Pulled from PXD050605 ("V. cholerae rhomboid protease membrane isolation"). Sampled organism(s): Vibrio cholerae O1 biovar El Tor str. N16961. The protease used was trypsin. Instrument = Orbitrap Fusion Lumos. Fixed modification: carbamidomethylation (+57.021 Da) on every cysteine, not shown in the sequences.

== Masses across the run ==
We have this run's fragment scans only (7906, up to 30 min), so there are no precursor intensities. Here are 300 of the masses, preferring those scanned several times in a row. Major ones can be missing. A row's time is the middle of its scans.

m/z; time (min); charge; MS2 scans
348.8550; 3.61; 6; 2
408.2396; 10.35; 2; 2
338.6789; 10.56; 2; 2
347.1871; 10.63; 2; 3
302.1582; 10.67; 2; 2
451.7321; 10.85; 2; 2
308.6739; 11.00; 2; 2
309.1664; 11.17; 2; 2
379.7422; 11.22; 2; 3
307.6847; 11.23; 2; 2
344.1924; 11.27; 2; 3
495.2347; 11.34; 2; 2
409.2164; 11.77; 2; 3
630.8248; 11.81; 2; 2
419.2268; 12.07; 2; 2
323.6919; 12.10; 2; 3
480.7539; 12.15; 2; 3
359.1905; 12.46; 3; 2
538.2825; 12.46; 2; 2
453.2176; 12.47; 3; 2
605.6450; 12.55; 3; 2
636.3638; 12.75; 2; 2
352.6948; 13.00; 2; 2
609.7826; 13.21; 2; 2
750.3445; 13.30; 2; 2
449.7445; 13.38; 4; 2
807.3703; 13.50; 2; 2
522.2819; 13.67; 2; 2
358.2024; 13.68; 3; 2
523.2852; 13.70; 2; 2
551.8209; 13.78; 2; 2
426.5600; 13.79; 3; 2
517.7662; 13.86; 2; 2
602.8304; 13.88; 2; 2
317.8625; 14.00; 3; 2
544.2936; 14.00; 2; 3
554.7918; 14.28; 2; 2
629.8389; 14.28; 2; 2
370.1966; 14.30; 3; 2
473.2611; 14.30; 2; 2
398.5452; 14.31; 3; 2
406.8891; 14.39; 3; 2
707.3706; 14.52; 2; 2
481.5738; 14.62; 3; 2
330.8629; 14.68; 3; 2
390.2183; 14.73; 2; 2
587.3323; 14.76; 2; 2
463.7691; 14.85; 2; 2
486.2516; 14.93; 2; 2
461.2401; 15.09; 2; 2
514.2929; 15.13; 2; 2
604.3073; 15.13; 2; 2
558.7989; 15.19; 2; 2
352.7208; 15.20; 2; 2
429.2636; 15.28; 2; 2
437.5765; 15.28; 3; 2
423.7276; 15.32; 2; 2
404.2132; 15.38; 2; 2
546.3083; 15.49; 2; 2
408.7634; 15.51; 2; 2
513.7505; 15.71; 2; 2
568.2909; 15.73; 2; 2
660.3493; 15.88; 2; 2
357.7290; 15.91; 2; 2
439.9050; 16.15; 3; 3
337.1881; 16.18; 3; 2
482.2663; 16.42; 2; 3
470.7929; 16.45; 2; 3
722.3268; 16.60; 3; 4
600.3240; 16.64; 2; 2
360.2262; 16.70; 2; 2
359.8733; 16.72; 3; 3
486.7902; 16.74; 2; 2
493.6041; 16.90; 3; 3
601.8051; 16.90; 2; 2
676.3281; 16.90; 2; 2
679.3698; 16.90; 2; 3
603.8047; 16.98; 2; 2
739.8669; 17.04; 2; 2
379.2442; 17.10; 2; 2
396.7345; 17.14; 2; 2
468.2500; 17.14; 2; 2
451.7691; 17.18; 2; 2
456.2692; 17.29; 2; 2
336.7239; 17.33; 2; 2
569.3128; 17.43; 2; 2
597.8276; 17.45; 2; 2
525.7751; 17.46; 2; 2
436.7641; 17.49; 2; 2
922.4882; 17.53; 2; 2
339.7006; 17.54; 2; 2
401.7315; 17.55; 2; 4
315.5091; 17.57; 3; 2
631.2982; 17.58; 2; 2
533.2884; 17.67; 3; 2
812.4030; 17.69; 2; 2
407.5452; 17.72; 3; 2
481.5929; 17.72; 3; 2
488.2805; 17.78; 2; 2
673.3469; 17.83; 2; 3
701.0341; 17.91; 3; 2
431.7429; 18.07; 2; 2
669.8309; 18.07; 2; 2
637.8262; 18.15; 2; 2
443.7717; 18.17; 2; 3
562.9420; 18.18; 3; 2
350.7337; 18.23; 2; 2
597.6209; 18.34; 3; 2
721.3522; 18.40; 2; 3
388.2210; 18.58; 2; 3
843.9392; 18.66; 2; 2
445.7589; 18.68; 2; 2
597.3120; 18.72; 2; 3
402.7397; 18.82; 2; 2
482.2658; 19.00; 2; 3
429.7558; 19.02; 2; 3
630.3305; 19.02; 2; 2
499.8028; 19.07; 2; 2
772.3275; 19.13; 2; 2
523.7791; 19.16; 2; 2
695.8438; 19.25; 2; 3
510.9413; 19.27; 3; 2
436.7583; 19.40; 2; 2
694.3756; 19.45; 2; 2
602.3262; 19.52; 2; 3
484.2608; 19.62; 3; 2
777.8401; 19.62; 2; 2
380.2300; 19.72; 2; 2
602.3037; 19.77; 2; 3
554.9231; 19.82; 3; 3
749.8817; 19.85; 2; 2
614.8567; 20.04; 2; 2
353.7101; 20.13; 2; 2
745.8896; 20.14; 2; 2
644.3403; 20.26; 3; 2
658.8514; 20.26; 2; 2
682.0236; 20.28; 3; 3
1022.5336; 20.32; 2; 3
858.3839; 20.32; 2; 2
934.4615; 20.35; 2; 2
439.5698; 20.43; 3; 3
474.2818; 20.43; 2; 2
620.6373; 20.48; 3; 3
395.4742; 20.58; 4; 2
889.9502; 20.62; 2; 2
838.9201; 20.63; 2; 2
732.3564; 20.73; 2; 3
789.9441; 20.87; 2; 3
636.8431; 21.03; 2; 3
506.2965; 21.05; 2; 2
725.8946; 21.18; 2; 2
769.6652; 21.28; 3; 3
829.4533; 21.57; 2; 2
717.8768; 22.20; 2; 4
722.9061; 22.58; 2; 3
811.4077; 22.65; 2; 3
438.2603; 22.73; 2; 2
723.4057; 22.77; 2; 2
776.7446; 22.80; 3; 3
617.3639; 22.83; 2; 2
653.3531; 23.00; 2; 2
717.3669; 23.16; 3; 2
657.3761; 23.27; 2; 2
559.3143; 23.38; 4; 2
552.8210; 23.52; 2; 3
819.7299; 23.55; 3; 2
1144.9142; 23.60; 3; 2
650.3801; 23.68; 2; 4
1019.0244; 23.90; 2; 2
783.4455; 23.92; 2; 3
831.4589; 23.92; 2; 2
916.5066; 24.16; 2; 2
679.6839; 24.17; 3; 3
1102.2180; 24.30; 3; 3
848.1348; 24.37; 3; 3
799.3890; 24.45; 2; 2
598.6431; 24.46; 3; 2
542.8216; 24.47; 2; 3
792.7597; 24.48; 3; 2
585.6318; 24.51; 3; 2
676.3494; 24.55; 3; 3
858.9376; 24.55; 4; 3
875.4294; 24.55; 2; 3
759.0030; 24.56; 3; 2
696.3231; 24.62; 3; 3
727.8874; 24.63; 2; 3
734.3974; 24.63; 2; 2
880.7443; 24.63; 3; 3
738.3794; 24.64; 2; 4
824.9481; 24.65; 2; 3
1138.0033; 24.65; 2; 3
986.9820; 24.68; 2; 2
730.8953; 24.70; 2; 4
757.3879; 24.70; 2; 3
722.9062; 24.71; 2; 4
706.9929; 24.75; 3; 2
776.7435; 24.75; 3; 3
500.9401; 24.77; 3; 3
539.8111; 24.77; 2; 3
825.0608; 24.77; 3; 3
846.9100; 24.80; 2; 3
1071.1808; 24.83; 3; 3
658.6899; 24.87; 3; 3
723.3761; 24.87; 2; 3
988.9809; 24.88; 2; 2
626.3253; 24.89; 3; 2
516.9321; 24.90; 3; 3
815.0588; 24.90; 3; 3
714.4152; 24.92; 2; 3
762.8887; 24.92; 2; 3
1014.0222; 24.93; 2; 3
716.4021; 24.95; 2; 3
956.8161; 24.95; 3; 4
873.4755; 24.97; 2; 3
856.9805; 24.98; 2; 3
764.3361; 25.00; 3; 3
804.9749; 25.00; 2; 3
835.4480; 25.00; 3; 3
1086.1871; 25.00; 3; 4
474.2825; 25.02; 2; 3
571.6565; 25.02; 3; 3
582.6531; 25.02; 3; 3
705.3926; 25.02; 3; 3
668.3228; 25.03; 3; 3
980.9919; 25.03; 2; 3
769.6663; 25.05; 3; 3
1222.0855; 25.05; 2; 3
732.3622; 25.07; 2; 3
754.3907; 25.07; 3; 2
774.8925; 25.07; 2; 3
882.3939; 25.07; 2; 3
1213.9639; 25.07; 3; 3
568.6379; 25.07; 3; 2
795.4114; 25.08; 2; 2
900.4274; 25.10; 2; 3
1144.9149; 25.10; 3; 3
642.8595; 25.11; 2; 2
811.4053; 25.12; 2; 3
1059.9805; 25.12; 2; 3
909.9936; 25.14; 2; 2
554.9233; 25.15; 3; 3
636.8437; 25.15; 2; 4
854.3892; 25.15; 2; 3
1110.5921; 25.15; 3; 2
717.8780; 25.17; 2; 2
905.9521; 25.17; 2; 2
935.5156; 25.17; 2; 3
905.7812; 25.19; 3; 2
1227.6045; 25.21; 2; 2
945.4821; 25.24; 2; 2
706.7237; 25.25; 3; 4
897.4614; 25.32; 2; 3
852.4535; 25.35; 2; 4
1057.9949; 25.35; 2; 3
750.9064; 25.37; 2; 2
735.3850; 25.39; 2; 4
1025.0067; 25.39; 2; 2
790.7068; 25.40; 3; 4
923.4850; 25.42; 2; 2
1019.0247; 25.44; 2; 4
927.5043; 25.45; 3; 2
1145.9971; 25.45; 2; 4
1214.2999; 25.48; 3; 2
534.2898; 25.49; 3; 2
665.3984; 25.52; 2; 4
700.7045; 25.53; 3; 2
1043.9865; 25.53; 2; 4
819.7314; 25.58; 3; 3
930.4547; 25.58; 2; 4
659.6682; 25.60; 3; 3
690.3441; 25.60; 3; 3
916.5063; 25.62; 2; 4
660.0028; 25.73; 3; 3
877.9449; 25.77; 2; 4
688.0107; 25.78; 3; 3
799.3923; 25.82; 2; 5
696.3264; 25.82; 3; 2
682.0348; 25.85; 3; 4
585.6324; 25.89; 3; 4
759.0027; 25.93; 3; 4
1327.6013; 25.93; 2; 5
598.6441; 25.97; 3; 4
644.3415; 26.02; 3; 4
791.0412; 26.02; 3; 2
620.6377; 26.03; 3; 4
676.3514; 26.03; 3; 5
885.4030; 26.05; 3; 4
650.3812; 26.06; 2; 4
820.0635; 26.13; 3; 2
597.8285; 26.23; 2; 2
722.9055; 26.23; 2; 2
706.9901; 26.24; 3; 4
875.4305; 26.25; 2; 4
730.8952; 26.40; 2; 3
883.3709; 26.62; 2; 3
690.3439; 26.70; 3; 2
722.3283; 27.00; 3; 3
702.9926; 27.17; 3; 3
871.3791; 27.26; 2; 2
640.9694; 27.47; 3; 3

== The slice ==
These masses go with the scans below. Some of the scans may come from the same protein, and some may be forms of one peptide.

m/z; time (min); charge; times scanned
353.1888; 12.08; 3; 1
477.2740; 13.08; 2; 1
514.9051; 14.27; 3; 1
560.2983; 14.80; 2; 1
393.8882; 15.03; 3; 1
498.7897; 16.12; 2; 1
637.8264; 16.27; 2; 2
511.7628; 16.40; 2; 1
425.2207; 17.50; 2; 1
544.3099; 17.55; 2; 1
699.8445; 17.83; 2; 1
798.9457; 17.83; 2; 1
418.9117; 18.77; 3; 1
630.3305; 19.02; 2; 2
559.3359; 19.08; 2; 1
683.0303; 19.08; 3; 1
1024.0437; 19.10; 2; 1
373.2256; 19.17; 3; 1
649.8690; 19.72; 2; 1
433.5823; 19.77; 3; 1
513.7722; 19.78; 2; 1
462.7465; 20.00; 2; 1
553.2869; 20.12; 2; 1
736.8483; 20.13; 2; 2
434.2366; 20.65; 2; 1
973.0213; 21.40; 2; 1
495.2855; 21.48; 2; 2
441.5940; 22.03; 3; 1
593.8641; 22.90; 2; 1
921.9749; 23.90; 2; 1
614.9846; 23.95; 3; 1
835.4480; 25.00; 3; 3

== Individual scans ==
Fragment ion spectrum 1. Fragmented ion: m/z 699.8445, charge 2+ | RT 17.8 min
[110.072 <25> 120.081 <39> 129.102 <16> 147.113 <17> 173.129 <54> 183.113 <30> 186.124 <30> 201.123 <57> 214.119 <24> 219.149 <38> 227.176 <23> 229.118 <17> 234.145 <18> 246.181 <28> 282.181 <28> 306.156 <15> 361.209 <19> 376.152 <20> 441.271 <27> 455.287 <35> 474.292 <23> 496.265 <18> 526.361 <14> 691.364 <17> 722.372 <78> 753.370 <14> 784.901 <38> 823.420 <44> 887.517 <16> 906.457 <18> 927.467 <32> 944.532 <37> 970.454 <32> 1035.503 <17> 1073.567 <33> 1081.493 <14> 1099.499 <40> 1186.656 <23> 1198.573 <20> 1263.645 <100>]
Proposed sequence: VTVEM(ox)TPYDLSK 99%
Protein: Translation initiation factor IF-1 (infA, P65128)
Marked peaks:
y1-H2O: 129.102
y1: 147.113
a2: 173.129
b2-H2O: 183.113
b2: 201.123
y2: 234.145
b3-H2O: 282.181
internal-VEM(ox): 376.152
y6: 722.372
y7: 823.420
y8-CH4SO: 906.457
y8: 970.454
y9-CH4SO: 1035.503
y9-H2O: 1081.493
y9: 1099.499
y10: 1198.573

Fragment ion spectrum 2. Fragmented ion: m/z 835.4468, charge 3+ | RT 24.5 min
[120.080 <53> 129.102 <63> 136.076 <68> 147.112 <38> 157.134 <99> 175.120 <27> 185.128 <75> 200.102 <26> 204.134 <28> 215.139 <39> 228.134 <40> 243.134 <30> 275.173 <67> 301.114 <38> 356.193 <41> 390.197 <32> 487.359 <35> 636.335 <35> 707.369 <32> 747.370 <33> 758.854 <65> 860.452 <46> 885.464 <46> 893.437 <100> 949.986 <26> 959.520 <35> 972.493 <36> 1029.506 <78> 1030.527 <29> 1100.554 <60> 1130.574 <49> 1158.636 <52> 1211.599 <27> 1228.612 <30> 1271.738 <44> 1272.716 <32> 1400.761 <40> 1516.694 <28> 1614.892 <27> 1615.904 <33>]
Proposed sequence: IAEDNAYITIELNTNNEVVIKK 90%
Protein: Sec translocon accessory complex subunit YajC (VC_0742, Q9KTY8)
Marked peaks:
y1-H2O: 129.102
Y immonium: 136.076
y1: 147.112
a2: 157.134
b2: 185.128
internal-DNA: 301.114
y4: 487.359
y10: 1158.636
y11: 1271.738
y12: 1400.761
y14: 1614.892
y14 M+1: 1615.904
Probable co-eluting peptide: INQVEYLVNGLEAIGVICQQAGGHAAFVDAGK, 4+, precursor 836.18. Ions: y2 204.134, b2 228.134, y3 275.173, b3 356.193, y4 390.197, y6 636.335, y7 707.369, b6 747.370, b7 860.452, b8 959.520, y10 972.493, y11 1029.506, b10 1130.574, y13 1228.612, y15 1516.694

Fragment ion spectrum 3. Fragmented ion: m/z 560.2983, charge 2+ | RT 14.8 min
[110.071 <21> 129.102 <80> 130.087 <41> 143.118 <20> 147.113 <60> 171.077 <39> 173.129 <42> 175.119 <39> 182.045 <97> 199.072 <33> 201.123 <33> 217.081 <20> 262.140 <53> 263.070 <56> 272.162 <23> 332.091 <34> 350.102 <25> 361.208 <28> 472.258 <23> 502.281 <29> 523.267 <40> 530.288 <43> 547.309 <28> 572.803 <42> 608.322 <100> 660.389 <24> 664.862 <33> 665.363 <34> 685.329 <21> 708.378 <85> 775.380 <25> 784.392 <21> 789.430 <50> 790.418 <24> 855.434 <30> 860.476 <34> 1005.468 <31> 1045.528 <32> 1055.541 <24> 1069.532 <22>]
Proposed sequence: ASTAEIVETAK 99%
Protein: Small ribosomal subunit protein uS10 (rpsJ, Q9KNY3)
Marked peaks:
y1-H2O: 129.102
y1-NH3: 130.087
y1: 147.113
y2-NH3: 201.123
y9-H2O++: 472.258
y5-NH3: 530.288
y5: 547.309
y6: 660.389
y7: 789.430
y8: 860.476

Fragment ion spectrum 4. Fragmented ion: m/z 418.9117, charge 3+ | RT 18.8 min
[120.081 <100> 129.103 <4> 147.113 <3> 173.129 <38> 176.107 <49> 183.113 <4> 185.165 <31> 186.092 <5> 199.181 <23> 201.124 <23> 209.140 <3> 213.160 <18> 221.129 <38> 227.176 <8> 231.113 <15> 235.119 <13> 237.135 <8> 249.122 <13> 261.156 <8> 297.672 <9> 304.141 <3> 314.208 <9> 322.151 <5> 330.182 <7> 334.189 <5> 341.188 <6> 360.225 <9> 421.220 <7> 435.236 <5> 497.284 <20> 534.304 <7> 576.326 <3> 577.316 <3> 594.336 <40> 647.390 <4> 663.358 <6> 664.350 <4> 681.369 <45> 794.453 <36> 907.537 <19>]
Proposed sequence: FTVLISPHVNK 99%
Protein: Small ribosomal subunit protein uS10 (rpsJ, Q9KNY3)
Marked peaks:
F immonium: 120.081
y1-H2O: 129.103
y1: 147.113
internal-TV-CO: 173.129
internal-TV-H2O: 183.113
internal-VL-CO: 185.165
internal-LI-CO: 199.181
internal-TV: 201.124
internal-HV-CO: 209.140
internal-VL: 213.160
a2: 221.129
internal-LI: 227.176
b2-H2O: 231.113
internal-PH: 235.119
internal-HV: 237.135
b2: 249.122
y2: 261.156
y5++: 297.672
internal-SPH-H2O: 304.141
internal-TVL: 314.208
internal-SPH: 322.151
b3-H2O: 330.182
internal-PHV: 334.189
y6++: 341.188
y3: 360.225
internal-SPHV: 421.220
internal-ISPH: 435.236
y4: 497.284
y5-NH3: 577.316
y5: 594.336
y6-H2O: 663.358
y6: 681.369
y7: 794.453
y8: 907.537

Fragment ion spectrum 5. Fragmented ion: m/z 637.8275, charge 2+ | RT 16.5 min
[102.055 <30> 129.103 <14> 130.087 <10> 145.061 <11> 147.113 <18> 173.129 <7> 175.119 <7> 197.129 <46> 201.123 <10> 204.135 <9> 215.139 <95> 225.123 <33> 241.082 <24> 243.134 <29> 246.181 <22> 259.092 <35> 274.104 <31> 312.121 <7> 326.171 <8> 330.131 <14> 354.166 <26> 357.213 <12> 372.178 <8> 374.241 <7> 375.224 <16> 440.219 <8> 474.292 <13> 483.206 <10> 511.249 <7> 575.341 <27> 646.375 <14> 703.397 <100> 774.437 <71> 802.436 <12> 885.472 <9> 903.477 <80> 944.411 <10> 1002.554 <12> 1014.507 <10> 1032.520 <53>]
Proposed sequence: ELEEAGATVEVK 99%
Protein: Large ribosomal subunit protein bL12 (rplL, Q9KV31)
Marked peaks:
a1: 102.055
y1-H2O: 129.103
y1-NH3: 130.087
y1: 147.113
internal-TV-CO: 173.129
internal-TV: 201.123
a2: 215.139
b2-H2O: 225.123
internal-EE-H2O: 241.082
b2: 243.134
y2: 246.181
internal-EE: 259.092
internal-EEA-H2O: 312.121
internal-EEA: 330.131
b3-H2O: 354.166
y3-H2O: 357.213
b3: 372.178
y3: 375.224
y4: 474.292
b4-H2O: 483.206
y5: 575.341
y6: 646.375
y7: 703.397
y8: 774.437
y9-H2O: 885.472
y9: 903.477
y10-H2O: 1014.507
y10: 1032.520

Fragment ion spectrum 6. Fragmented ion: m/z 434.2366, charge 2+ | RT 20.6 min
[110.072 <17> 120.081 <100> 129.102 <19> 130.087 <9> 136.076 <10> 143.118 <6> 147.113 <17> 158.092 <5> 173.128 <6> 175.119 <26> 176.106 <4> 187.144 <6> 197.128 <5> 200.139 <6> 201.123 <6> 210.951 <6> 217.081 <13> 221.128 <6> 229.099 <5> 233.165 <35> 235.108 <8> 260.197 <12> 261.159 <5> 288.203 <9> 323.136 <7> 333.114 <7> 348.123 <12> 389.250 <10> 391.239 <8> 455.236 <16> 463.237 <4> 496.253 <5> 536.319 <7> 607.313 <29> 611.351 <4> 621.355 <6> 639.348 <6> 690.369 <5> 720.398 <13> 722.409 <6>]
Proposed sequence: M(ox)VDVFIK 60%
Protein: AAA family ATPase (FLM02_14895, A0A544BXJ2), if the peptide is right
Marked peaks:
F immonium: 120.081
y1-H2O: 129.102
y1-NH3: 130.087
y1: 147.113
b2-H2O: 229.099
y2: 260.197
y5: 621.355

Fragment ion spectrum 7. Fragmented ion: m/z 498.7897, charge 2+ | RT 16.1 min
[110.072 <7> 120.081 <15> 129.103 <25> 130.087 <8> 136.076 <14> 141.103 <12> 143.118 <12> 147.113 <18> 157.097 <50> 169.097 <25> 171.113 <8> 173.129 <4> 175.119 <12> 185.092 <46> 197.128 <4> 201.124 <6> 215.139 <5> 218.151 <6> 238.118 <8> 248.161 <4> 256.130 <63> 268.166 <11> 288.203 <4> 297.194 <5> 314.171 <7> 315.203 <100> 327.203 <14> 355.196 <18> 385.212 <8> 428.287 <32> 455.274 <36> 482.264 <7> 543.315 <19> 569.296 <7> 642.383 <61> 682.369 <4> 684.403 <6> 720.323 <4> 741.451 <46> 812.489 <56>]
Proposed sequence: SPAVVDIPAK 99%
Protein: Lipoprotein (VC_A0556, Q9KM33)
Marked peaks:
y1-H2O: 129.103
y1-NH3: 130.087
internal-PA-CO: 141.103
internal-AV-CO: 143.118
y1: 147.113
a2: 157.097
internal-PA: 169.097
internal-AV: 171.113
b2: 185.092
y2-NH3: 201.124
y2: 218.151
b3-H2O: 238.118
b3: 256.130
internal-PAV: 268.166
y3-H2O: 297.194
internal-VVD: 314.171
y3: 315.203
a4: 327.203
b4: 355.196
y4: 428.287
y9++: 455.274
internal-PAVVD: 482.264
y5: 543.315
b6: 569.296
y6: 642.383
y7: 741.451
y8: 812.489

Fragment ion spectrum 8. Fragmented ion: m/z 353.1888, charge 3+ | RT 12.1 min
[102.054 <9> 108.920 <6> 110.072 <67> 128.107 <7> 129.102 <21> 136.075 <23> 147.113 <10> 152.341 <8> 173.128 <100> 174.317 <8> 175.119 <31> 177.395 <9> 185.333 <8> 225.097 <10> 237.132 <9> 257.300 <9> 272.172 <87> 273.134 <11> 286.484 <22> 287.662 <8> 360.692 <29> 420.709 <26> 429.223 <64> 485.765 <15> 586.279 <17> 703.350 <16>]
Proposed sequence: TVVEEIDPR 40%
Marked peaks:
E immonium: 102.054
a2: 173.128
y1: 175.119
y2: 272.172
y7+++: 286.484
y7-NH3++: 420.709
y7++: 429.223

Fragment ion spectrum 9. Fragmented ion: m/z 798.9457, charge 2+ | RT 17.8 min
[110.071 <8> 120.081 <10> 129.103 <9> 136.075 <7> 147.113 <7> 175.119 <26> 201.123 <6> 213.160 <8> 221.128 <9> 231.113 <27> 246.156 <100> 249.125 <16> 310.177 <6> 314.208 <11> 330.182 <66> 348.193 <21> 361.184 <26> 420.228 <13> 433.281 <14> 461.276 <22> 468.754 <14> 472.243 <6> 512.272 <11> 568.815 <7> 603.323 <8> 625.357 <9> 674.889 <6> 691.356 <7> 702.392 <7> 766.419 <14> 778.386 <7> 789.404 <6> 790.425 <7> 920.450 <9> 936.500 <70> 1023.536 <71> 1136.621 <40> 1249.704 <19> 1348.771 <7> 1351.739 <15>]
Relative to scan 4, the neutral mass is about 342.16 Da heavier. The peaks in common include scan 4's b2. Moved by the same mass, divided by the ion's charge: that scan's y2 to 603.323 (y5 here), y3 to 702.392 (y6 here), y5 to 936.500 (y8 here), y5++ to 468.754 (y8++ here), y6 to 1023.536 (y9 here).
Proposed sequence: FTVLISPHVNKDAR 99%
Protein: Small ribosomal subunit protein uS10 (rpsJ, Q9KNY3)
Marked peaks:
H immonium: 110.071
F immonium: 120.081
y1: 175.119
internal-TV: 201.123
internal-VL: 213.160
a2: 221.128
b2-H2O: 231.113
y2: 246.156
b2: 249.125
internal-TVL: 314.208
b3-H2O: 330.182
b3: 348.193
y3: 361.184
y7++: 420.228
a4: 433.281
b4: 461.276
y8++: 468.754
y9++: 512.272
y10++: 568.815
y5: 603.323
y11++: 625.357
y12++: 674.889
internal-PHVNKD: 691.356
y6: 702.392
y8: 936.500
y9: 1023.536
y10: 1136.621
y11: 1249.704
y12: 1348.771
b12: 1351.739

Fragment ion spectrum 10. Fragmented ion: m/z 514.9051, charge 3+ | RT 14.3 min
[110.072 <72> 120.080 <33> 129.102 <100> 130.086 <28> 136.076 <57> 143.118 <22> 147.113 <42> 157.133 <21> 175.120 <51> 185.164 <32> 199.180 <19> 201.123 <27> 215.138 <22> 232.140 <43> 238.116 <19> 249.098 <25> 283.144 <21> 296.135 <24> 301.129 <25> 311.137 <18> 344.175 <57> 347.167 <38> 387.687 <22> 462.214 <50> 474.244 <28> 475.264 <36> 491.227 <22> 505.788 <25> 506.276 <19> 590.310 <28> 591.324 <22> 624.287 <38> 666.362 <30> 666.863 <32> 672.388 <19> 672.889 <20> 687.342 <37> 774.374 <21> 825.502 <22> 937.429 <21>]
Proposed sequence: not identified

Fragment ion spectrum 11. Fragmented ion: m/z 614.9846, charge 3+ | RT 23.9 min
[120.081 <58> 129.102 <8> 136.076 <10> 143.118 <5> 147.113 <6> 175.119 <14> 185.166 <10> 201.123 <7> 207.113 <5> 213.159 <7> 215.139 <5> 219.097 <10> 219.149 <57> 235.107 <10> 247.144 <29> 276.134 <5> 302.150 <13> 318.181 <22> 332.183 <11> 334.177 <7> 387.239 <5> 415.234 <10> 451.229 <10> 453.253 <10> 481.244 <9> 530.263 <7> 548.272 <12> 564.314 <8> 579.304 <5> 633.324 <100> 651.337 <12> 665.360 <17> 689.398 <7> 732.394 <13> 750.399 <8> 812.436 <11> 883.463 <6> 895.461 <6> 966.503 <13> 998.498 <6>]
Proposed sequence: VLAGFAGGTADAFTLFER 90%
Protein: ATP-dependent protease subunit HslV (hslV, Q9KNQ6)
Marked peaks:
F immonium: 120.081
y1: 175.119
a2: 185.166
b2: 213.159
internal-AGF: 276.134
y3: 451.229
y4: 564.314
y5: 665.360
y6: 812.436
y7: 883.463
y8: 998.498

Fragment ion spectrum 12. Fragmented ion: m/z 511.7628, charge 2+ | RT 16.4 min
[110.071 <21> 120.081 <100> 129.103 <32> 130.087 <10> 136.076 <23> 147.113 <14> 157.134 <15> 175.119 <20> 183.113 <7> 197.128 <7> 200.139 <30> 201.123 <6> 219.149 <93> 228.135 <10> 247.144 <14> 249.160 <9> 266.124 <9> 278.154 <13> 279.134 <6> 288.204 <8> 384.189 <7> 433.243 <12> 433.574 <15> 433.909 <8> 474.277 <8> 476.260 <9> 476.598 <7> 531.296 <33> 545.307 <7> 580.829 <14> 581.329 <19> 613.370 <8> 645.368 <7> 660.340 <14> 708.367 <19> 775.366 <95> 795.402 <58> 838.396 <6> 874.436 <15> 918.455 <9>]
Proposed sequence: NLSYQEIR 80%
Protein: GmrSD restriction endonucleases N-terminal domain-containing protein (VC_A0199, Q9KMW7), if the peptide is right
Marked peaks:
Y immonium: 136.076
y1: 175.119
a2: 200.139
b2: 228.135
y2: 288.204
y4: 545.307
y5: 708.367
y6: 795.402

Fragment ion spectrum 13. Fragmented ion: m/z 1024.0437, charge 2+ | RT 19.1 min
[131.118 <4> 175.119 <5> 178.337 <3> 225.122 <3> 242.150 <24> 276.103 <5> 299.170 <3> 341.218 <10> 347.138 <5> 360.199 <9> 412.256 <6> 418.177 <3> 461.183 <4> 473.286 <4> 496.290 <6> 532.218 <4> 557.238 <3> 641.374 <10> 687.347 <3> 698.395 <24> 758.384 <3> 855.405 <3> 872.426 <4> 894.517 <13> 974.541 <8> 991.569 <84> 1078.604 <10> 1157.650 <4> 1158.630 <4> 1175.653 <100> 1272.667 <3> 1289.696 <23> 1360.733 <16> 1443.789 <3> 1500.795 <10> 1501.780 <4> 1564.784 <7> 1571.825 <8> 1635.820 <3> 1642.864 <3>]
Proposed sequence: LQVAAGM(ox)ANPSPPVGPALGQR 99%
Protein: Large ribosomal subunit protein uL11 (rplK, Q9KV34)
Marked peaks:
y1: 175.119
b2-NH3: 225.122
b2: 242.150
internal-AGM(ox): 276.103
internal-QVA: 299.170
b3: 341.218
internal-AAGM(ox): 347.138
y3: 360.199
b4: 412.256
y4: 473.286
y10++: 496.290
y6: 641.374
b7: 687.347
y7: 698.395
b8: 758.384
b9-NH3: 855.405
b9: 872.426
y9: 894.517
y10-NH3: 974.541
y10: 991.569
y11: 1078.604
y12-H2O: 1157.650
y12-NH3: 1158.630
y12: 1175.653
y13-NH3: 1272.667
y13: 1289.696
y14: 1360.733
y16-CH4SO: 1500.795
y16: 1564.784
y17-CH4SO: 1571.825
y17: 1635.820
y18-CH4SO: 1642.864

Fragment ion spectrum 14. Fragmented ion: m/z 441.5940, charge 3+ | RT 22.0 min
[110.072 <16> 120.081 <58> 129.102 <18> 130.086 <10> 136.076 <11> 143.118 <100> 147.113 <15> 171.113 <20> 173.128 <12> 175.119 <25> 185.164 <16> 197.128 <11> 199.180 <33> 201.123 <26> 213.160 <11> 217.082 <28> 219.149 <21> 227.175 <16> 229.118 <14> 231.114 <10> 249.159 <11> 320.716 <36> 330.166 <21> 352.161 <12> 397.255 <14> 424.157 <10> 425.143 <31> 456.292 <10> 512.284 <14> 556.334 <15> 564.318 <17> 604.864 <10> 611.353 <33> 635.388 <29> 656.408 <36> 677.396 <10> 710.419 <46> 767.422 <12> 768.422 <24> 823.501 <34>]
Proposed sequence: GITDILVVDHLK 99%
Protein: ADP-L-glycero-D-manno-heptose-6-epimerase (hldD, Q06963)
Marked peaks:
H immonium: 110.072
y1-H2O: 129.102
y1-NH3: 130.086
a2: 143.118
y1: 147.113
b2: 171.113
internal-ITD: 330.166
internal-VDH: 352.161
y3: 397.255
y4: 512.284
y5: 611.353
y6: 710.419
y7: 823.501

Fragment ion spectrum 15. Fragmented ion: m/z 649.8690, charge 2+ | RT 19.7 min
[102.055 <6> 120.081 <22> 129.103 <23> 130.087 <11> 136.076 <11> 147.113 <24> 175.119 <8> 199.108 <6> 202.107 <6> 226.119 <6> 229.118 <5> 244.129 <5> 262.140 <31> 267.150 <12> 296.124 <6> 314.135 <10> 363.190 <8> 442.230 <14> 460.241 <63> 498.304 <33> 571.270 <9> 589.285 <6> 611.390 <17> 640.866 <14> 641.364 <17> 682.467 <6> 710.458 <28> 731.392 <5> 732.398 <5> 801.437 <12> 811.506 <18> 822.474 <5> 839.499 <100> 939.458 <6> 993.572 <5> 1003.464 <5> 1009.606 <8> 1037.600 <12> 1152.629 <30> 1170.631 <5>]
Proposed sequence: RLIDIVEPTDK 99%
Protein: Small ribosomal subunit protein uS10 (rpsJ, Q9KNY3)
Marked peaks:
E immonium: 102.055
y1-H2O: 129.103
y1-NH3: 130.087
y1: 147.113
internal-PT: 199.108
internal-ID: 229.118
y2-H2O: 244.129
y2: 262.140
internal-PTD-H2O: 296.124
internal-PTD: 314.135
y3: 363.190
y4-H2O: 442.230
y4: 460.241
b4: 498.304
y5-H2O: 571.270
y5: 589.285
b5: 611.390
precursor-H2O++: 640.866
precursor-NH3++: 641.364
a6: 682.467
b6: 710.458
y7: 801.437
a7: 811.506
b7-NH3: 822.474
b7: 839.499
a9: 1009.606
b9: 1037.600
b10: 1152.629

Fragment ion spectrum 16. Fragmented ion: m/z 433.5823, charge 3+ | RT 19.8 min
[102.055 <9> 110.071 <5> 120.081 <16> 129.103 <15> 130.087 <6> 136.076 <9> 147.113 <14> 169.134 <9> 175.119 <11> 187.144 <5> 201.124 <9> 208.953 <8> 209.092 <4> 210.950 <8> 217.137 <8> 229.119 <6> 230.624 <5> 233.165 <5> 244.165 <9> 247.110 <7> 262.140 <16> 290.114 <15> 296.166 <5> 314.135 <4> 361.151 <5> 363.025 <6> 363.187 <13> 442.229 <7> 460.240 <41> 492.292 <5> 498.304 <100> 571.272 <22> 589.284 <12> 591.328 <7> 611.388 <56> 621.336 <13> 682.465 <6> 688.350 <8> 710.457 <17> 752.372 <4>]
Same neutral mass as scan 15, in a different charge state and at about the same time. Recurring here: scan 15's b4, b5, b6, y1, y2, y3, y4 and y5.
Proposed sequence: RLIDIVEPTDK 99%
Protein: Small ribosomal subunit protein uS10 (rpsJ, Q9KNY3)
Marked peaks:
E immonium: 102.055
y1-H2O: 129.103
y1-NH3: 130.087
y1: 147.113
internal-ID-CO: 201.124
internal-ID: 229.119
y4++: 230.624
y2: 262.140
internal-PTD: 314.135
y3: 363.187
y4-H2O: 442.229
y4: 460.240
b4: 498.304
y5-H2O: 571.272
y5: 589.284
b5: 611.388
a6: 682.465
y6: 688.350
b6: 710.457

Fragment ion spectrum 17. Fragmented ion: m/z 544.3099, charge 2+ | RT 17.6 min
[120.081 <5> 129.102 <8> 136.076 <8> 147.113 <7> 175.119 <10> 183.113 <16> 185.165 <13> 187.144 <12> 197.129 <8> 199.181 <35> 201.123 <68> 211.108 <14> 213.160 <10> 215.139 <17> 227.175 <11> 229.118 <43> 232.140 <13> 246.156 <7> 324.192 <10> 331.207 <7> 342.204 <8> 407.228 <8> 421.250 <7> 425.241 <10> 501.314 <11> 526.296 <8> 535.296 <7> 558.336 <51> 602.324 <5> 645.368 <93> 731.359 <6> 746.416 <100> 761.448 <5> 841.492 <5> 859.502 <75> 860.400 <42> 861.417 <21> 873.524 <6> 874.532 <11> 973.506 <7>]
Proposed sequence: EVLTSGGLVGR 99%
Protein: Sec translocon accessory complex subunit YajC (VC_0742, Q9KTY8)
Marked peaks:
y1: 175.119
internal-VL-CO: 185.165
internal-LT-CO: 187.144
internal-LT-H2O: 197.129
a2: 201.123
b2-H2O: 211.108
internal-VL: 213.160
internal-LT: 215.139
b2: 229.118
y2: 232.140
b3-H2O: 324.192
y3: 331.207
b3: 342.204
y9-H2O++: 421.250
b4-H2O: 425.241
y5: 501.314
y6: 558.336
y7: 645.368
y8: 746.416
y9-H2O: 841.492
y9: 859.502

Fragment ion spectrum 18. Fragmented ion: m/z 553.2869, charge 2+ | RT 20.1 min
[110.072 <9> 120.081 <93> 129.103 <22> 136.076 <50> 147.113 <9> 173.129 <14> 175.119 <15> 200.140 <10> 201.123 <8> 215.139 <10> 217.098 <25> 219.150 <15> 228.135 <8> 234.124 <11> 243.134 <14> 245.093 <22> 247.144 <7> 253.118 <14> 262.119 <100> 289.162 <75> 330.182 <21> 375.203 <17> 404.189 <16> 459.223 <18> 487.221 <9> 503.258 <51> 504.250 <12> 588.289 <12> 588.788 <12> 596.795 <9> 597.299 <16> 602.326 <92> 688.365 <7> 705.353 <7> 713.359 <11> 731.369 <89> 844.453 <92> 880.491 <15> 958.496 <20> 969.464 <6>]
Proposed sequence: FNLEVVDNR 99%
Protein: Lipoprotein (VC_A0556, Q9KM33)
Marked peaks:
F immonium: 120.081
y1: 175.119
internal-NL-CO: 200.140
internal-LE-CO: 215.139
internal-NL: 228.135
a2: 234.124
internal-LE: 243.134
b2-NH3: 245.093
b2: 262.119
y2: 289.162
b3: 375.203
y3: 404.189
b4-NH3: 487.221
y4: 503.258
b4: 504.250
y5: 602.326
y6-H2O: 713.359
y6: 731.369
y7: 844.453
y8: 958.496

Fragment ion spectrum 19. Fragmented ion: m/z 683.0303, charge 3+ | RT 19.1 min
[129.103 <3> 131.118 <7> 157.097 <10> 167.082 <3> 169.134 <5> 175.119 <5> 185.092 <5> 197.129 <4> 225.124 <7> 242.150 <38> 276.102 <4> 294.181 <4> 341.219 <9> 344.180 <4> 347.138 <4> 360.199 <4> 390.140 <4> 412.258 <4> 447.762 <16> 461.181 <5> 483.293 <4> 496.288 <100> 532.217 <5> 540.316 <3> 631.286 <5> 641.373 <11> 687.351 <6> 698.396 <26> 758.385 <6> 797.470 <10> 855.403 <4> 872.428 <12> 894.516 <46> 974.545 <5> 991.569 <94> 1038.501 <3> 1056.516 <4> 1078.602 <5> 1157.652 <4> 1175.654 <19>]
The same neutral mass as scan 13, at another charge and at about the same time. Recurring here: that scan's y3, y6, y7, y9, y10, y10++, y11 and y12.
Proposed sequence: LQVAAGM(ox)ANPSPPVGPALGQR 99%
Protein: Large ribosomal subunit protein uL11 (rplK, Q9KV34)
Marked peaks:
internal-VG-CO: 129.103
internal-VG: 157.097
internal-PS-H2O: 167.082
internal-PV-CO: 169.134
y1: 175.119
internal-PS: 185.092
internal-PV: 197.129
b2-NH3: 225.124
b2: 242.150
internal-AGM(ox): 276.102
internal-PPV: 294.181
b3: 341.219
internal-AAGM(ox): 347.138
y3: 360.199
b4: 412.258
y9++: 447.762
b5: 483.293
y10++: 496.288
b6: 540.316
y6: 641.373
b7: 687.351
y7: 698.396
b8: 758.385
y8: 797.470
b9-NH3: 855.403
b9: 872.428
y9: 894.516
y10-NH3: 974.545
y10: 991.569
b11-H2O: 1038.501
b11: 1056.516
y11: 1078.602
y12-H2O: 1157.652
y12: 1175.654

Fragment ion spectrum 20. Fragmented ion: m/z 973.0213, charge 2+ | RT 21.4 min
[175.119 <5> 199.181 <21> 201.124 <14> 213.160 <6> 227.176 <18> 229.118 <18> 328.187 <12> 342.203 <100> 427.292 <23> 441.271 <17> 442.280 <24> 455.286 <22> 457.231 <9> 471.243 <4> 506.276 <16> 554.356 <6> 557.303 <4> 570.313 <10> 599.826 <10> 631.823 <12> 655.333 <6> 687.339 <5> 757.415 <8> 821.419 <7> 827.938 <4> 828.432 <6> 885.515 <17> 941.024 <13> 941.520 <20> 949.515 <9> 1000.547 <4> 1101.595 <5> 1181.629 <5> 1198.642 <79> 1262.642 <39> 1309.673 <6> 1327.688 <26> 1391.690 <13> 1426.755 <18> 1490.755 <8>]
Proposed sequence: LIDIVEPTDKTVDALM(ox)R 99%
Protein: Small ribosomal subunit protein uS10 (rpsJ, Q9KNY3)
Marked peaks:
y1: 175.119
a2: 199.181
internal-TV: 201.124
internal-IV: 213.160
b2: 227.176
internal-ID: 229.118
internal-DIV: 328.187
b3: 342.203
a4: 427.292
internal-IDIV: 441.271
y4-CH4SO: 442.280
b4: 455.286
internal-DIVE: 457.231
y4: 506.276
b5: 554.356
y5-CH4SO: 557.303
y11-CH4SO++: 599.826
y11++: 631.823
y12-H2O++: 687.339
y7: 821.419
y8-CH4SO: 885.515
precursor-CH4SO++: 941.024
precursor-CH4SO++ M+1: 941.520
y8: 949.515
y9-CH4SO: 1000.547
y10-CH4SO: 1101.595
y11-CH4SO: 1198.642
y11: 1262.642
y12-CH4SO: 1327.688
y12: 1391.690
y13-CH4SO: 1426.755
y13: 1490.755

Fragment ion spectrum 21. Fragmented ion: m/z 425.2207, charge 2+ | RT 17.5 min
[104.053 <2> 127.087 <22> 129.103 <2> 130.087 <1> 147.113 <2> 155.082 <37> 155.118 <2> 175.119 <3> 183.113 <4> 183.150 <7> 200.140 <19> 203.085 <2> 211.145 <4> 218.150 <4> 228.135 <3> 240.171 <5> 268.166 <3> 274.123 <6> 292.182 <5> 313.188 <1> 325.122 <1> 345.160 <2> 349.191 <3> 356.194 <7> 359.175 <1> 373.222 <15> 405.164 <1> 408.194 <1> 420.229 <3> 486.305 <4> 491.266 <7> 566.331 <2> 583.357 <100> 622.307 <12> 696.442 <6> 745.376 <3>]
Proposed sequence: NLMAAMAK 99%
Protein: Sec translocon accessory complex subunit YajC (VC_0742, Q9KTY8)
Marked peaks:
M immonium: 104.053
y1-H2O: 129.103
y1-NH3: 130.087
y1: 147.113
a2: 200.140
y2: 218.150
b2: 228.135
y3: 349.191
b3: 359.175
y4: 420.229
y5: 491.266
y6: 622.307
Probable co-eluting peptide: GPIPLPTR, 2+, precursor 425.76. Ions: b2 155.082, y1 175.119, b3 268.166, y3 373.222, y4 486.305, y5 583.357, y6 696.442

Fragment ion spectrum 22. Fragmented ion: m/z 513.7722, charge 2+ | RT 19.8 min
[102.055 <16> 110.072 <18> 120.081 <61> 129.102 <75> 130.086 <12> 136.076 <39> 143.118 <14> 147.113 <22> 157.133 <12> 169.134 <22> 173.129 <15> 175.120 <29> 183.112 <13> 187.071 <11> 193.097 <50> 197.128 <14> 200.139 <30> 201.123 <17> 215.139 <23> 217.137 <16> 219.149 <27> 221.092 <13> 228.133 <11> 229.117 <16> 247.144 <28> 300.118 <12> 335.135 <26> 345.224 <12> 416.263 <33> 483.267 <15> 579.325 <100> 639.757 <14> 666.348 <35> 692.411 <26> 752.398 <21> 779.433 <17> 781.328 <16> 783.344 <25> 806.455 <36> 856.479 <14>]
Proposed sequence: GYNIYAIGR 99%
Protein: endopeptidase La (VC_A0975, Q9KKX5)
Marked peaks:
Y immonium: 136.076
y1: 175.120
a2: 193.097
b2: 221.092
b3: 335.135
y3: 345.224
y4: 416.263
y5: 579.325
y6: 692.411
y7: 806.455

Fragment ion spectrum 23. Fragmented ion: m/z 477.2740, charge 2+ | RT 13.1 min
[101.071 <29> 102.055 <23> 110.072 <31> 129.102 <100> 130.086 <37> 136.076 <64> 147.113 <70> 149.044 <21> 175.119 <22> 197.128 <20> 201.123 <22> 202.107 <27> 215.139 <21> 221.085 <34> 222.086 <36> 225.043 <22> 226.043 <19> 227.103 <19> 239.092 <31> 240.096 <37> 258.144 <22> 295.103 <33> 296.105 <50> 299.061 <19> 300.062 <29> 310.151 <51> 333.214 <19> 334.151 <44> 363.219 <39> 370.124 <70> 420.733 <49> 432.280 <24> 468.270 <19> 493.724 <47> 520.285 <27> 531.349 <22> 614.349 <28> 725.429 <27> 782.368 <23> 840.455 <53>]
Proposed sequence: IDGHVVSVK 99%
Protein: Ribosomal large subunit pseudouridine synthase B (rluB, Q9KSS7)
Marked peaks:
H immonium: 110.072
y1-H2O: 129.102
y1-NH3: 130.086
y1: 147.113
a2: 201.123
a3: 258.144
y3: 333.214
y7++: 363.219
y8++: 420.733
y4: 432.280
precursor-H2O++: 468.270
y5: 531.349
y7: 725.429
y8: 840.455

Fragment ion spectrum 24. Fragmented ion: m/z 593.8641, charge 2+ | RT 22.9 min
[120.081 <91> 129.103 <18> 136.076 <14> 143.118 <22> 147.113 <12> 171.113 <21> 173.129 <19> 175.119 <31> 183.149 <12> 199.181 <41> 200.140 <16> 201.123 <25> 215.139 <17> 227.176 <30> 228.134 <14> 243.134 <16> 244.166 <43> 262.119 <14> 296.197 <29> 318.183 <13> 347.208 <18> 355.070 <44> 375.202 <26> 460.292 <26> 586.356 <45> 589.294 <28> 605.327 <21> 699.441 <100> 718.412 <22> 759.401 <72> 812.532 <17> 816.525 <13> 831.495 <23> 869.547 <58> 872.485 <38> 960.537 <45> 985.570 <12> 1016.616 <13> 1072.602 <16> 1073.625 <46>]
Proposed sequence: LGFGIITLQPK 99%
Protein: DUF2960 domain-containing protein (VC_1531, Q9KRV3)
Marked peaks:
F immonium: 120.081
y1-H2O: 129.103
a2: 143.118
y1: 147.113
b2: 171.113
internal-II-CO: 199.181
internal-IT: 215.139
internal-II: 227.176
y2: 244.166
internal-GFG: 262.119
b3: 318.183
a4: 347.208
b4: 375.202
y5: 586.356
y6: 699.441
y7: 812.532
y8: 869.547
y9: 1016.616

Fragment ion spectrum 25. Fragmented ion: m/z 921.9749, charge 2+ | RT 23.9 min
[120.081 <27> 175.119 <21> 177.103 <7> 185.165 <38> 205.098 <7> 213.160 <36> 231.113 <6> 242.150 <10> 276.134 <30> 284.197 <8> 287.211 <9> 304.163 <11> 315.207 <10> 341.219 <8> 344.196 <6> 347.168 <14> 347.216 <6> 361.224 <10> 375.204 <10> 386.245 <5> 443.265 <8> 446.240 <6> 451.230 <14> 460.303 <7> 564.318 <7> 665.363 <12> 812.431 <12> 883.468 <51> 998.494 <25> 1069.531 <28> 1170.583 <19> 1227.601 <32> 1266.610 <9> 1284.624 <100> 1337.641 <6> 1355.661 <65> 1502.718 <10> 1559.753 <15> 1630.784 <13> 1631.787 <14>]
The same neutral mass as scan 11, in a different charge state and at about the same time. Recurring here: scan 11's b2, y1, y3, y4, y5, y6, y7 and y8.
Proposed sequence: VLAGFAGGTADAFTLFER 99%
Protein: ATP-dependent protease subunit HslV (hslV, Q9KNQ6)
Marked peaks:
F immonium: 120.081
y1: 175.119
internal-GF-CO: 177.103
a2: 185.165
internal-GF: 205.098
b2: 213.160
internal-LAG: 242.150
internal-AGF: 276.134
b3: 284.197
y2: 304.163
b4: 341.219
y3: 451.230
y4: 564.318
y5: 665.363
y6: 812.431
y7: 883.468
y8: 998.494
y9: 1069.531
y10: 1170.583
y11: 1227.601
y12-H2O: 1266.610
y12: 1284.624
y13-H2O: 1337.641
y13: 1355.661
y14: 1502.718
y15: 1559.753
y16: 1630.784
y16 M+1: 1631.787

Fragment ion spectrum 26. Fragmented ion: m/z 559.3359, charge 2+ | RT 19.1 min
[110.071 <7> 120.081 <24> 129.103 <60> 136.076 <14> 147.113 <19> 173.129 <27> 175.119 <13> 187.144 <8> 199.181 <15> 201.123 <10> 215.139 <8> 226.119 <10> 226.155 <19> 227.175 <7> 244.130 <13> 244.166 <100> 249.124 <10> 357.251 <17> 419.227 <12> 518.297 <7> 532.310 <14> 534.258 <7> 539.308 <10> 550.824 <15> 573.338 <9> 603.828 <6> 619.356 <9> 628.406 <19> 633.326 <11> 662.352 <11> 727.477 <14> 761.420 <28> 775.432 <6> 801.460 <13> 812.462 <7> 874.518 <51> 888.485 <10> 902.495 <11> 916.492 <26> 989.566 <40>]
Proposed sequence: KDFVTAVLPK 99%
Protein: Sec translocon accessory complex subunit YajC (VC_0742, Q9KTY8)
Marked peaks:
F immonium: 120.081
y1-H2O: 129.103
y1: 147.113
internal-VT-CO: 173.129
internal-VT: 201.123
b2-H2O: 226.119
y2-H2O: 226.155
b2: 244.130
y2: 244.166
y3: 357.251
internal-FVTA: 419.227
precursor-NH3++: 550.824
y6: 628.406
b6: 662.352
y7: 727.477
b7: 761.420
b8: 874.518
y9: 989.566

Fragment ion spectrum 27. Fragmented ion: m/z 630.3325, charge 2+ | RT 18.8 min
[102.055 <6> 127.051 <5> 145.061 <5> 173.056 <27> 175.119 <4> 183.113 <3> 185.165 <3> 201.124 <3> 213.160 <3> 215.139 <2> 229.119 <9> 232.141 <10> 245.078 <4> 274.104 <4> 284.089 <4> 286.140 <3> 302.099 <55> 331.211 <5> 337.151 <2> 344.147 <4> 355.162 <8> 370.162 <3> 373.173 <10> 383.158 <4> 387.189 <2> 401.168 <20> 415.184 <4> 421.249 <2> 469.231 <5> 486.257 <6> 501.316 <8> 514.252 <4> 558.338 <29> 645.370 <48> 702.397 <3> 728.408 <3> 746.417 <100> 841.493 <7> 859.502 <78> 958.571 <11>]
Compared with scan 17, the neutral mass is about 172.05 Da heavier. Shared peaks include that scan's y1, y2, y3, y5, y6, y7, y8 and y9. Shifted by that mass: scan 17's b2 to 401.168 (b4 here), b3 to 514.252 (b5 here).
Proposed sequence: GDEVLTSGGLVGR 99%
Protein: Sec translocon accessory complex subunit YajC (VC_0742, Q9KTY8)
Marked peaks:
E immonium: 102.055
a2: 145.061
b2: 173.056
y1: 175.119
internal-VL-CO: 185.165
internal-EV-CO: 201.124
internal-VL: 213.160
internal-LT: 215.139
internal-EV: 229.119
y2: 232.141
internal-DE: 245.078
a3: 274.104
b3-H2O: 284.089
b3: 302.099
y3: 331.211
internal-DEV: 344.147
a4: 373.173
b4-H2O: 383.158
b4: 401.168
y9-H2O++: 421.249
a5: 486.257
y5: 501.316
b5: 514.252
y6: 558.338
y7: 645.370
y8-H2O: 728.408
y8: 746.417
y9-H2O: 841.493
y9: 859.502
y10: 958.571

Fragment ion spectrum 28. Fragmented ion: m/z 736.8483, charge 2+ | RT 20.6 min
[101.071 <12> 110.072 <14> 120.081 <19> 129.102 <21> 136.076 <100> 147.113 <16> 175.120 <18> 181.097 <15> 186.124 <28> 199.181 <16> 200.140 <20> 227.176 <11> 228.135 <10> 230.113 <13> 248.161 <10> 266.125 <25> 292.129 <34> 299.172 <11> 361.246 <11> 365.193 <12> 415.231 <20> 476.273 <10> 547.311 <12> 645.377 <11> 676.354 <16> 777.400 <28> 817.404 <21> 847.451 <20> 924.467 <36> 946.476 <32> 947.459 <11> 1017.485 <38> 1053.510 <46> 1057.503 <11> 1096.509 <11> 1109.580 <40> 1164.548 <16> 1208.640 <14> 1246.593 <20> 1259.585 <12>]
Proposed sequence: GAYQEFTEADLTK 99%
Protein: ADP-L-glycero-D-manno-heptose-6-epimerase (hldD, Q06963)
Marked peaks:
a2: 101.071
F immonium: 120.081
y1-H2O: 129.102
Y immonium: 136.076
y1: 147.113
y2: 248.161
b3: 292.129
y3: 361.246
y4: 476.273
y5: 547.311
y6: 676.354
y7: 777.400
y8: 924.467
y9: 1053.510
y10-NH3: 1164.548

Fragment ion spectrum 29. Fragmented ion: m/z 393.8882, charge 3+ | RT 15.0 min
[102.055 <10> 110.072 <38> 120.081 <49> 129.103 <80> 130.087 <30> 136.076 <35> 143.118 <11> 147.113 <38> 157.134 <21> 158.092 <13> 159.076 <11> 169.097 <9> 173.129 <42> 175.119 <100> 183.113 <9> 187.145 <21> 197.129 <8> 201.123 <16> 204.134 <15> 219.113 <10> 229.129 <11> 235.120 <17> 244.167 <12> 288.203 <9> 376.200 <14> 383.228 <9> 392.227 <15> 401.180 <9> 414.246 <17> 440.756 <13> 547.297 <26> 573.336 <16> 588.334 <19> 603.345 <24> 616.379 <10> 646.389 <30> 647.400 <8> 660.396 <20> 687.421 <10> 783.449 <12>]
Proposed sequence: LDAPHSVITAR 90%
Protein: Iron-containing alcohol dehydrogenase (VC_1147, Q9KSV9)
Marked peaks:
H immonium: 110.072
y1-NH3: 158.092
y1: 175.119
a2: 201.123
y2-NH3: 229.129
y7++: 392.227
y8++: 440.756
y6: 646.389
y7: 783.449

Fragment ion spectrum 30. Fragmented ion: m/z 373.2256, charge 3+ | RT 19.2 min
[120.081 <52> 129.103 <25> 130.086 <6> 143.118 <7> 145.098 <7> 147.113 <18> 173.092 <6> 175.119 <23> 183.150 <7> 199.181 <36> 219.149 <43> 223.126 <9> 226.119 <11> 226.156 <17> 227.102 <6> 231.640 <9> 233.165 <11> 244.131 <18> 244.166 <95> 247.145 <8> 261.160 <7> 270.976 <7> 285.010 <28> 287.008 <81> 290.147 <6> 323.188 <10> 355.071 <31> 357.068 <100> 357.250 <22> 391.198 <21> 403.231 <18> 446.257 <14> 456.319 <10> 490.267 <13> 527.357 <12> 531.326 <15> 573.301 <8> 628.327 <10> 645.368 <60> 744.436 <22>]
The same neutral mass as scan 26, in a different charge state and at about the same time. Shared peaks include scan 26's b2, y1, y2 and y3.
Proposed sequence: KDFVTAVLPK 99%
Protein: Sec translocon accessory complex subunit YajC (VC_0742, Q9KTY8)
Marked peaks:
F immonium: 120.081
y1-H2O: 129.103
y1-NH3: 130.086
y1: 147.113
b2-H2O: 226.119
y2-H2O: 226.156
b2-NH3: 227.102
b2: 244.131
y2: 244.166
y3: 357.250
b3: 391.198
y4: 456.319
b4: 490.267
y5: 527.357
b5-H2O: 573.301

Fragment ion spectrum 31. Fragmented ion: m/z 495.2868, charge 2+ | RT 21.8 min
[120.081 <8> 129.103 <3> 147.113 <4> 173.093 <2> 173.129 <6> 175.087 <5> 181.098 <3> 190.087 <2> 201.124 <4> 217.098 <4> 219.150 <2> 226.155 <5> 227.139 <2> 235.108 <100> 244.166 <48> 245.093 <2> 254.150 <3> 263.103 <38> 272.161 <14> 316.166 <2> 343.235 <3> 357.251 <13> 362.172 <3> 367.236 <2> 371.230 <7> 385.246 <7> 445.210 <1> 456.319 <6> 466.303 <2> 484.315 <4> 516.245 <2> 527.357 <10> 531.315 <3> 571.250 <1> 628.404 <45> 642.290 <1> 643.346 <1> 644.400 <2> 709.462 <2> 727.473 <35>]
Relative to scan 30, the neutral mass is about 128.10 Da lighter. The peaks in common include that scan's y1, y2, y3, y4 and y5. Moved by the same mass: scan 30's b3 to 263.103 (b2 here), b4 to 362.172 (b3 here).
Proposed sequence: DFVTAVLPK 99%
Protein: Sec translocon accessory complex subunit YajC (VC_0742, Q9KTY8)
Marked peaks:
F immonium: 120.081
y1-H2O: 129.103
y1: 147.113
internal-TA: 173.093
internal-VT-CO: 173.129
internal-VT: 201.124
y2-H2O: 226.155
y2-NH3: 227.139
a2: 235.108
y2: 244.166
b2-H2O: 245.093
internal-VTA-H2O: 254.150
b2: 263.103
internal-VTA: 272.161
y3: 357.251
b3: 362.172
internal-VTAV: 371.230
internal-TAVL: 385.246
b4-H2O: 445.210
y4: 456.319
b5-H2O: 516.245
y5: 527.357
y6: 628.404
y7-H2O: 709.462
y7: 727.473

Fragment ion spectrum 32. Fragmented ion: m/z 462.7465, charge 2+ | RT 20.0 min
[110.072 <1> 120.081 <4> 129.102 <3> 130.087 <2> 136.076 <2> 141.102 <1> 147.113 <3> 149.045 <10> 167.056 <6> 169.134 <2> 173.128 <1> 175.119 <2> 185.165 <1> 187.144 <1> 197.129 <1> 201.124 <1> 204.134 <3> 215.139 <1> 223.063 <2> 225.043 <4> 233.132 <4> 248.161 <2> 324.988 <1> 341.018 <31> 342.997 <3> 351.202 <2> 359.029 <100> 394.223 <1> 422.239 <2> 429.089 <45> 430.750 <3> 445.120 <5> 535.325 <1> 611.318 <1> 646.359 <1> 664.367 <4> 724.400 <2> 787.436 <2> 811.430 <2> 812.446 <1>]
Proposed sequence: M(ox)IELAFGK 90%
Protein: Ribosome association toxin RatA (ratA, P0C6Q0)
Marked peaks:
F immonium: 120.081
y1-H2O: 129.102
y1-NH3: 130.087
y1: 147.113
b2-CH4SO: 197.129
y2: 204.134
a2: 233.132
y3: 351.202
y4: 422.239
precursor-CH4SO++: 430.750
y5: 535.325
y6-H2O: 646.359
y6: 664.367

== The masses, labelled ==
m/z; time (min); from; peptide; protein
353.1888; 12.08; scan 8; TVVEEIDPR (only a guess); -
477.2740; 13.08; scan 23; IDGHVVSVK; rluB
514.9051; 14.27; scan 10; no label; -
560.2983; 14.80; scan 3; ASTAEIVETAK; rpsJ
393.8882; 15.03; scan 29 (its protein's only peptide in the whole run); LDAPHSVITAR; Iron-containing alcohol dehydrogenase (Q9KSV9) (rests on one peptide)
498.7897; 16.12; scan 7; SPAVVDIPAK; Lipoprotein (Q9KM33)
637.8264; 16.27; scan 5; ELEEAGATVEVK; rplL
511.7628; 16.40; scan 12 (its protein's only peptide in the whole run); NLSYQEIR (uncertain); GmrSD restriction endonucleases N-terminal domain-containing protein (Q9KMW7), if the peptide is right (rests on one peptide)
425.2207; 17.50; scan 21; NLMAAMAK; Sec translocon accessory complex subunit YajC (Q9KTY8)
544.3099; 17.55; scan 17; EVLTSGGLVGR; Sec translocon accessory complex subunit YajC (Q9KTY8)
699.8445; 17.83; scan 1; VTVEM(ox)TPYDLSK; infA
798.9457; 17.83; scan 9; FTVLISPHVNKDAR; rpsJ
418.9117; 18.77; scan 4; FTVLISPHVNK; rpsJ
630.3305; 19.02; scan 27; GDEVLTSGGLVGR; Sec translocon accessory complex subunit YajC (Q9KTY8)
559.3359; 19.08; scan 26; KDFVTAVLPK; Sec translocon accessory complex subunit YajC (Q9KTY8)
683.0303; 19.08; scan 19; LQVAAGM(ox)ANPSPPVGPALGQR; rplK
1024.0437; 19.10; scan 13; LQVAAGM(ox)ANPSPPVGPALGQR; rplK
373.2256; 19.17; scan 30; KDFVTAVLPK; Sec translocon accessory complex subunit YajC (Q9KTY8)
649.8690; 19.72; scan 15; RLIDIVEPTDK; rpsJ
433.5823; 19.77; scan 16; RLIDIVEPTDK; rpsJ
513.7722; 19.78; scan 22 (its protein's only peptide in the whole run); GYNIYAIGR; endopeptidase La (Q9KKX5) (rests on one peptide)
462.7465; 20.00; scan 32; M(ox)IELAFGK; ratA
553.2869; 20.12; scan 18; FNLEVVDNR; Lipoprotein (Q9KM33)
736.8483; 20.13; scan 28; GAYQEFTEADLTK; hldD
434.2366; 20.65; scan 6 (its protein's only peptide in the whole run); M(ox)VDVFIK (uncertain); AAA family ATPase (A0A544BXJ2), if the peptide is right (rests on one peptide)
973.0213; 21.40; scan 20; LIDIVEPTDKTVDALM(ox)R; rpsJ
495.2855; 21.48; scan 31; DFVTAVLPK; Sec translocon accessory complex subunit YajC (Q9KTY8)
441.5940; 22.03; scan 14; GITDILVVDHLK; hldD
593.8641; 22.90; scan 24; LGFGIITLQPK; DUF2960 domain-containing protein (Q9KRV3)
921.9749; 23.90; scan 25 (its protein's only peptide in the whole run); VLAGFAGGTADAFTLFER; hslV (rests on one peptide)
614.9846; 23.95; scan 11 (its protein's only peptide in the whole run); VLAGFAGGTADAFTLFER; hslV (rests on one peptide)
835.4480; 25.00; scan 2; IAEDNAYITIELNTNNEVVIKK; Sec translocon accessory complex subunit YajC (Q9KTY8)

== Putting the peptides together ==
- Scans 2, 17, 21, 26, 27, 30 and 31: 6 peptides of Sec translocon accessory complex subunit YajC (VC_0742, Q9KTY8). These scans cover residues 50-70 and 74-104 of its 110 residues.
- Scans 3, 4, 9, 15, 16 and 20: 5 peptides of Small ribosomal subunit protein uS10 (rpsJ, Q9KNY3). These scans cover residues 20-30, 49-62 and 72-89 of its 103 residues.
- Scans 7 and 18: 2 peptides of Lipoprotein (VC_A0556, Q9KM33). These scans cover residues 39-47 and 88-97 of its 184 residues.
- Scans 14 and 28: 2 peptides of ADP-L-glycero-D-manno-heptose-6-epimerase (hldD, Q06963). These scans cover residues 23-34 and 275-287 of its 314 residues.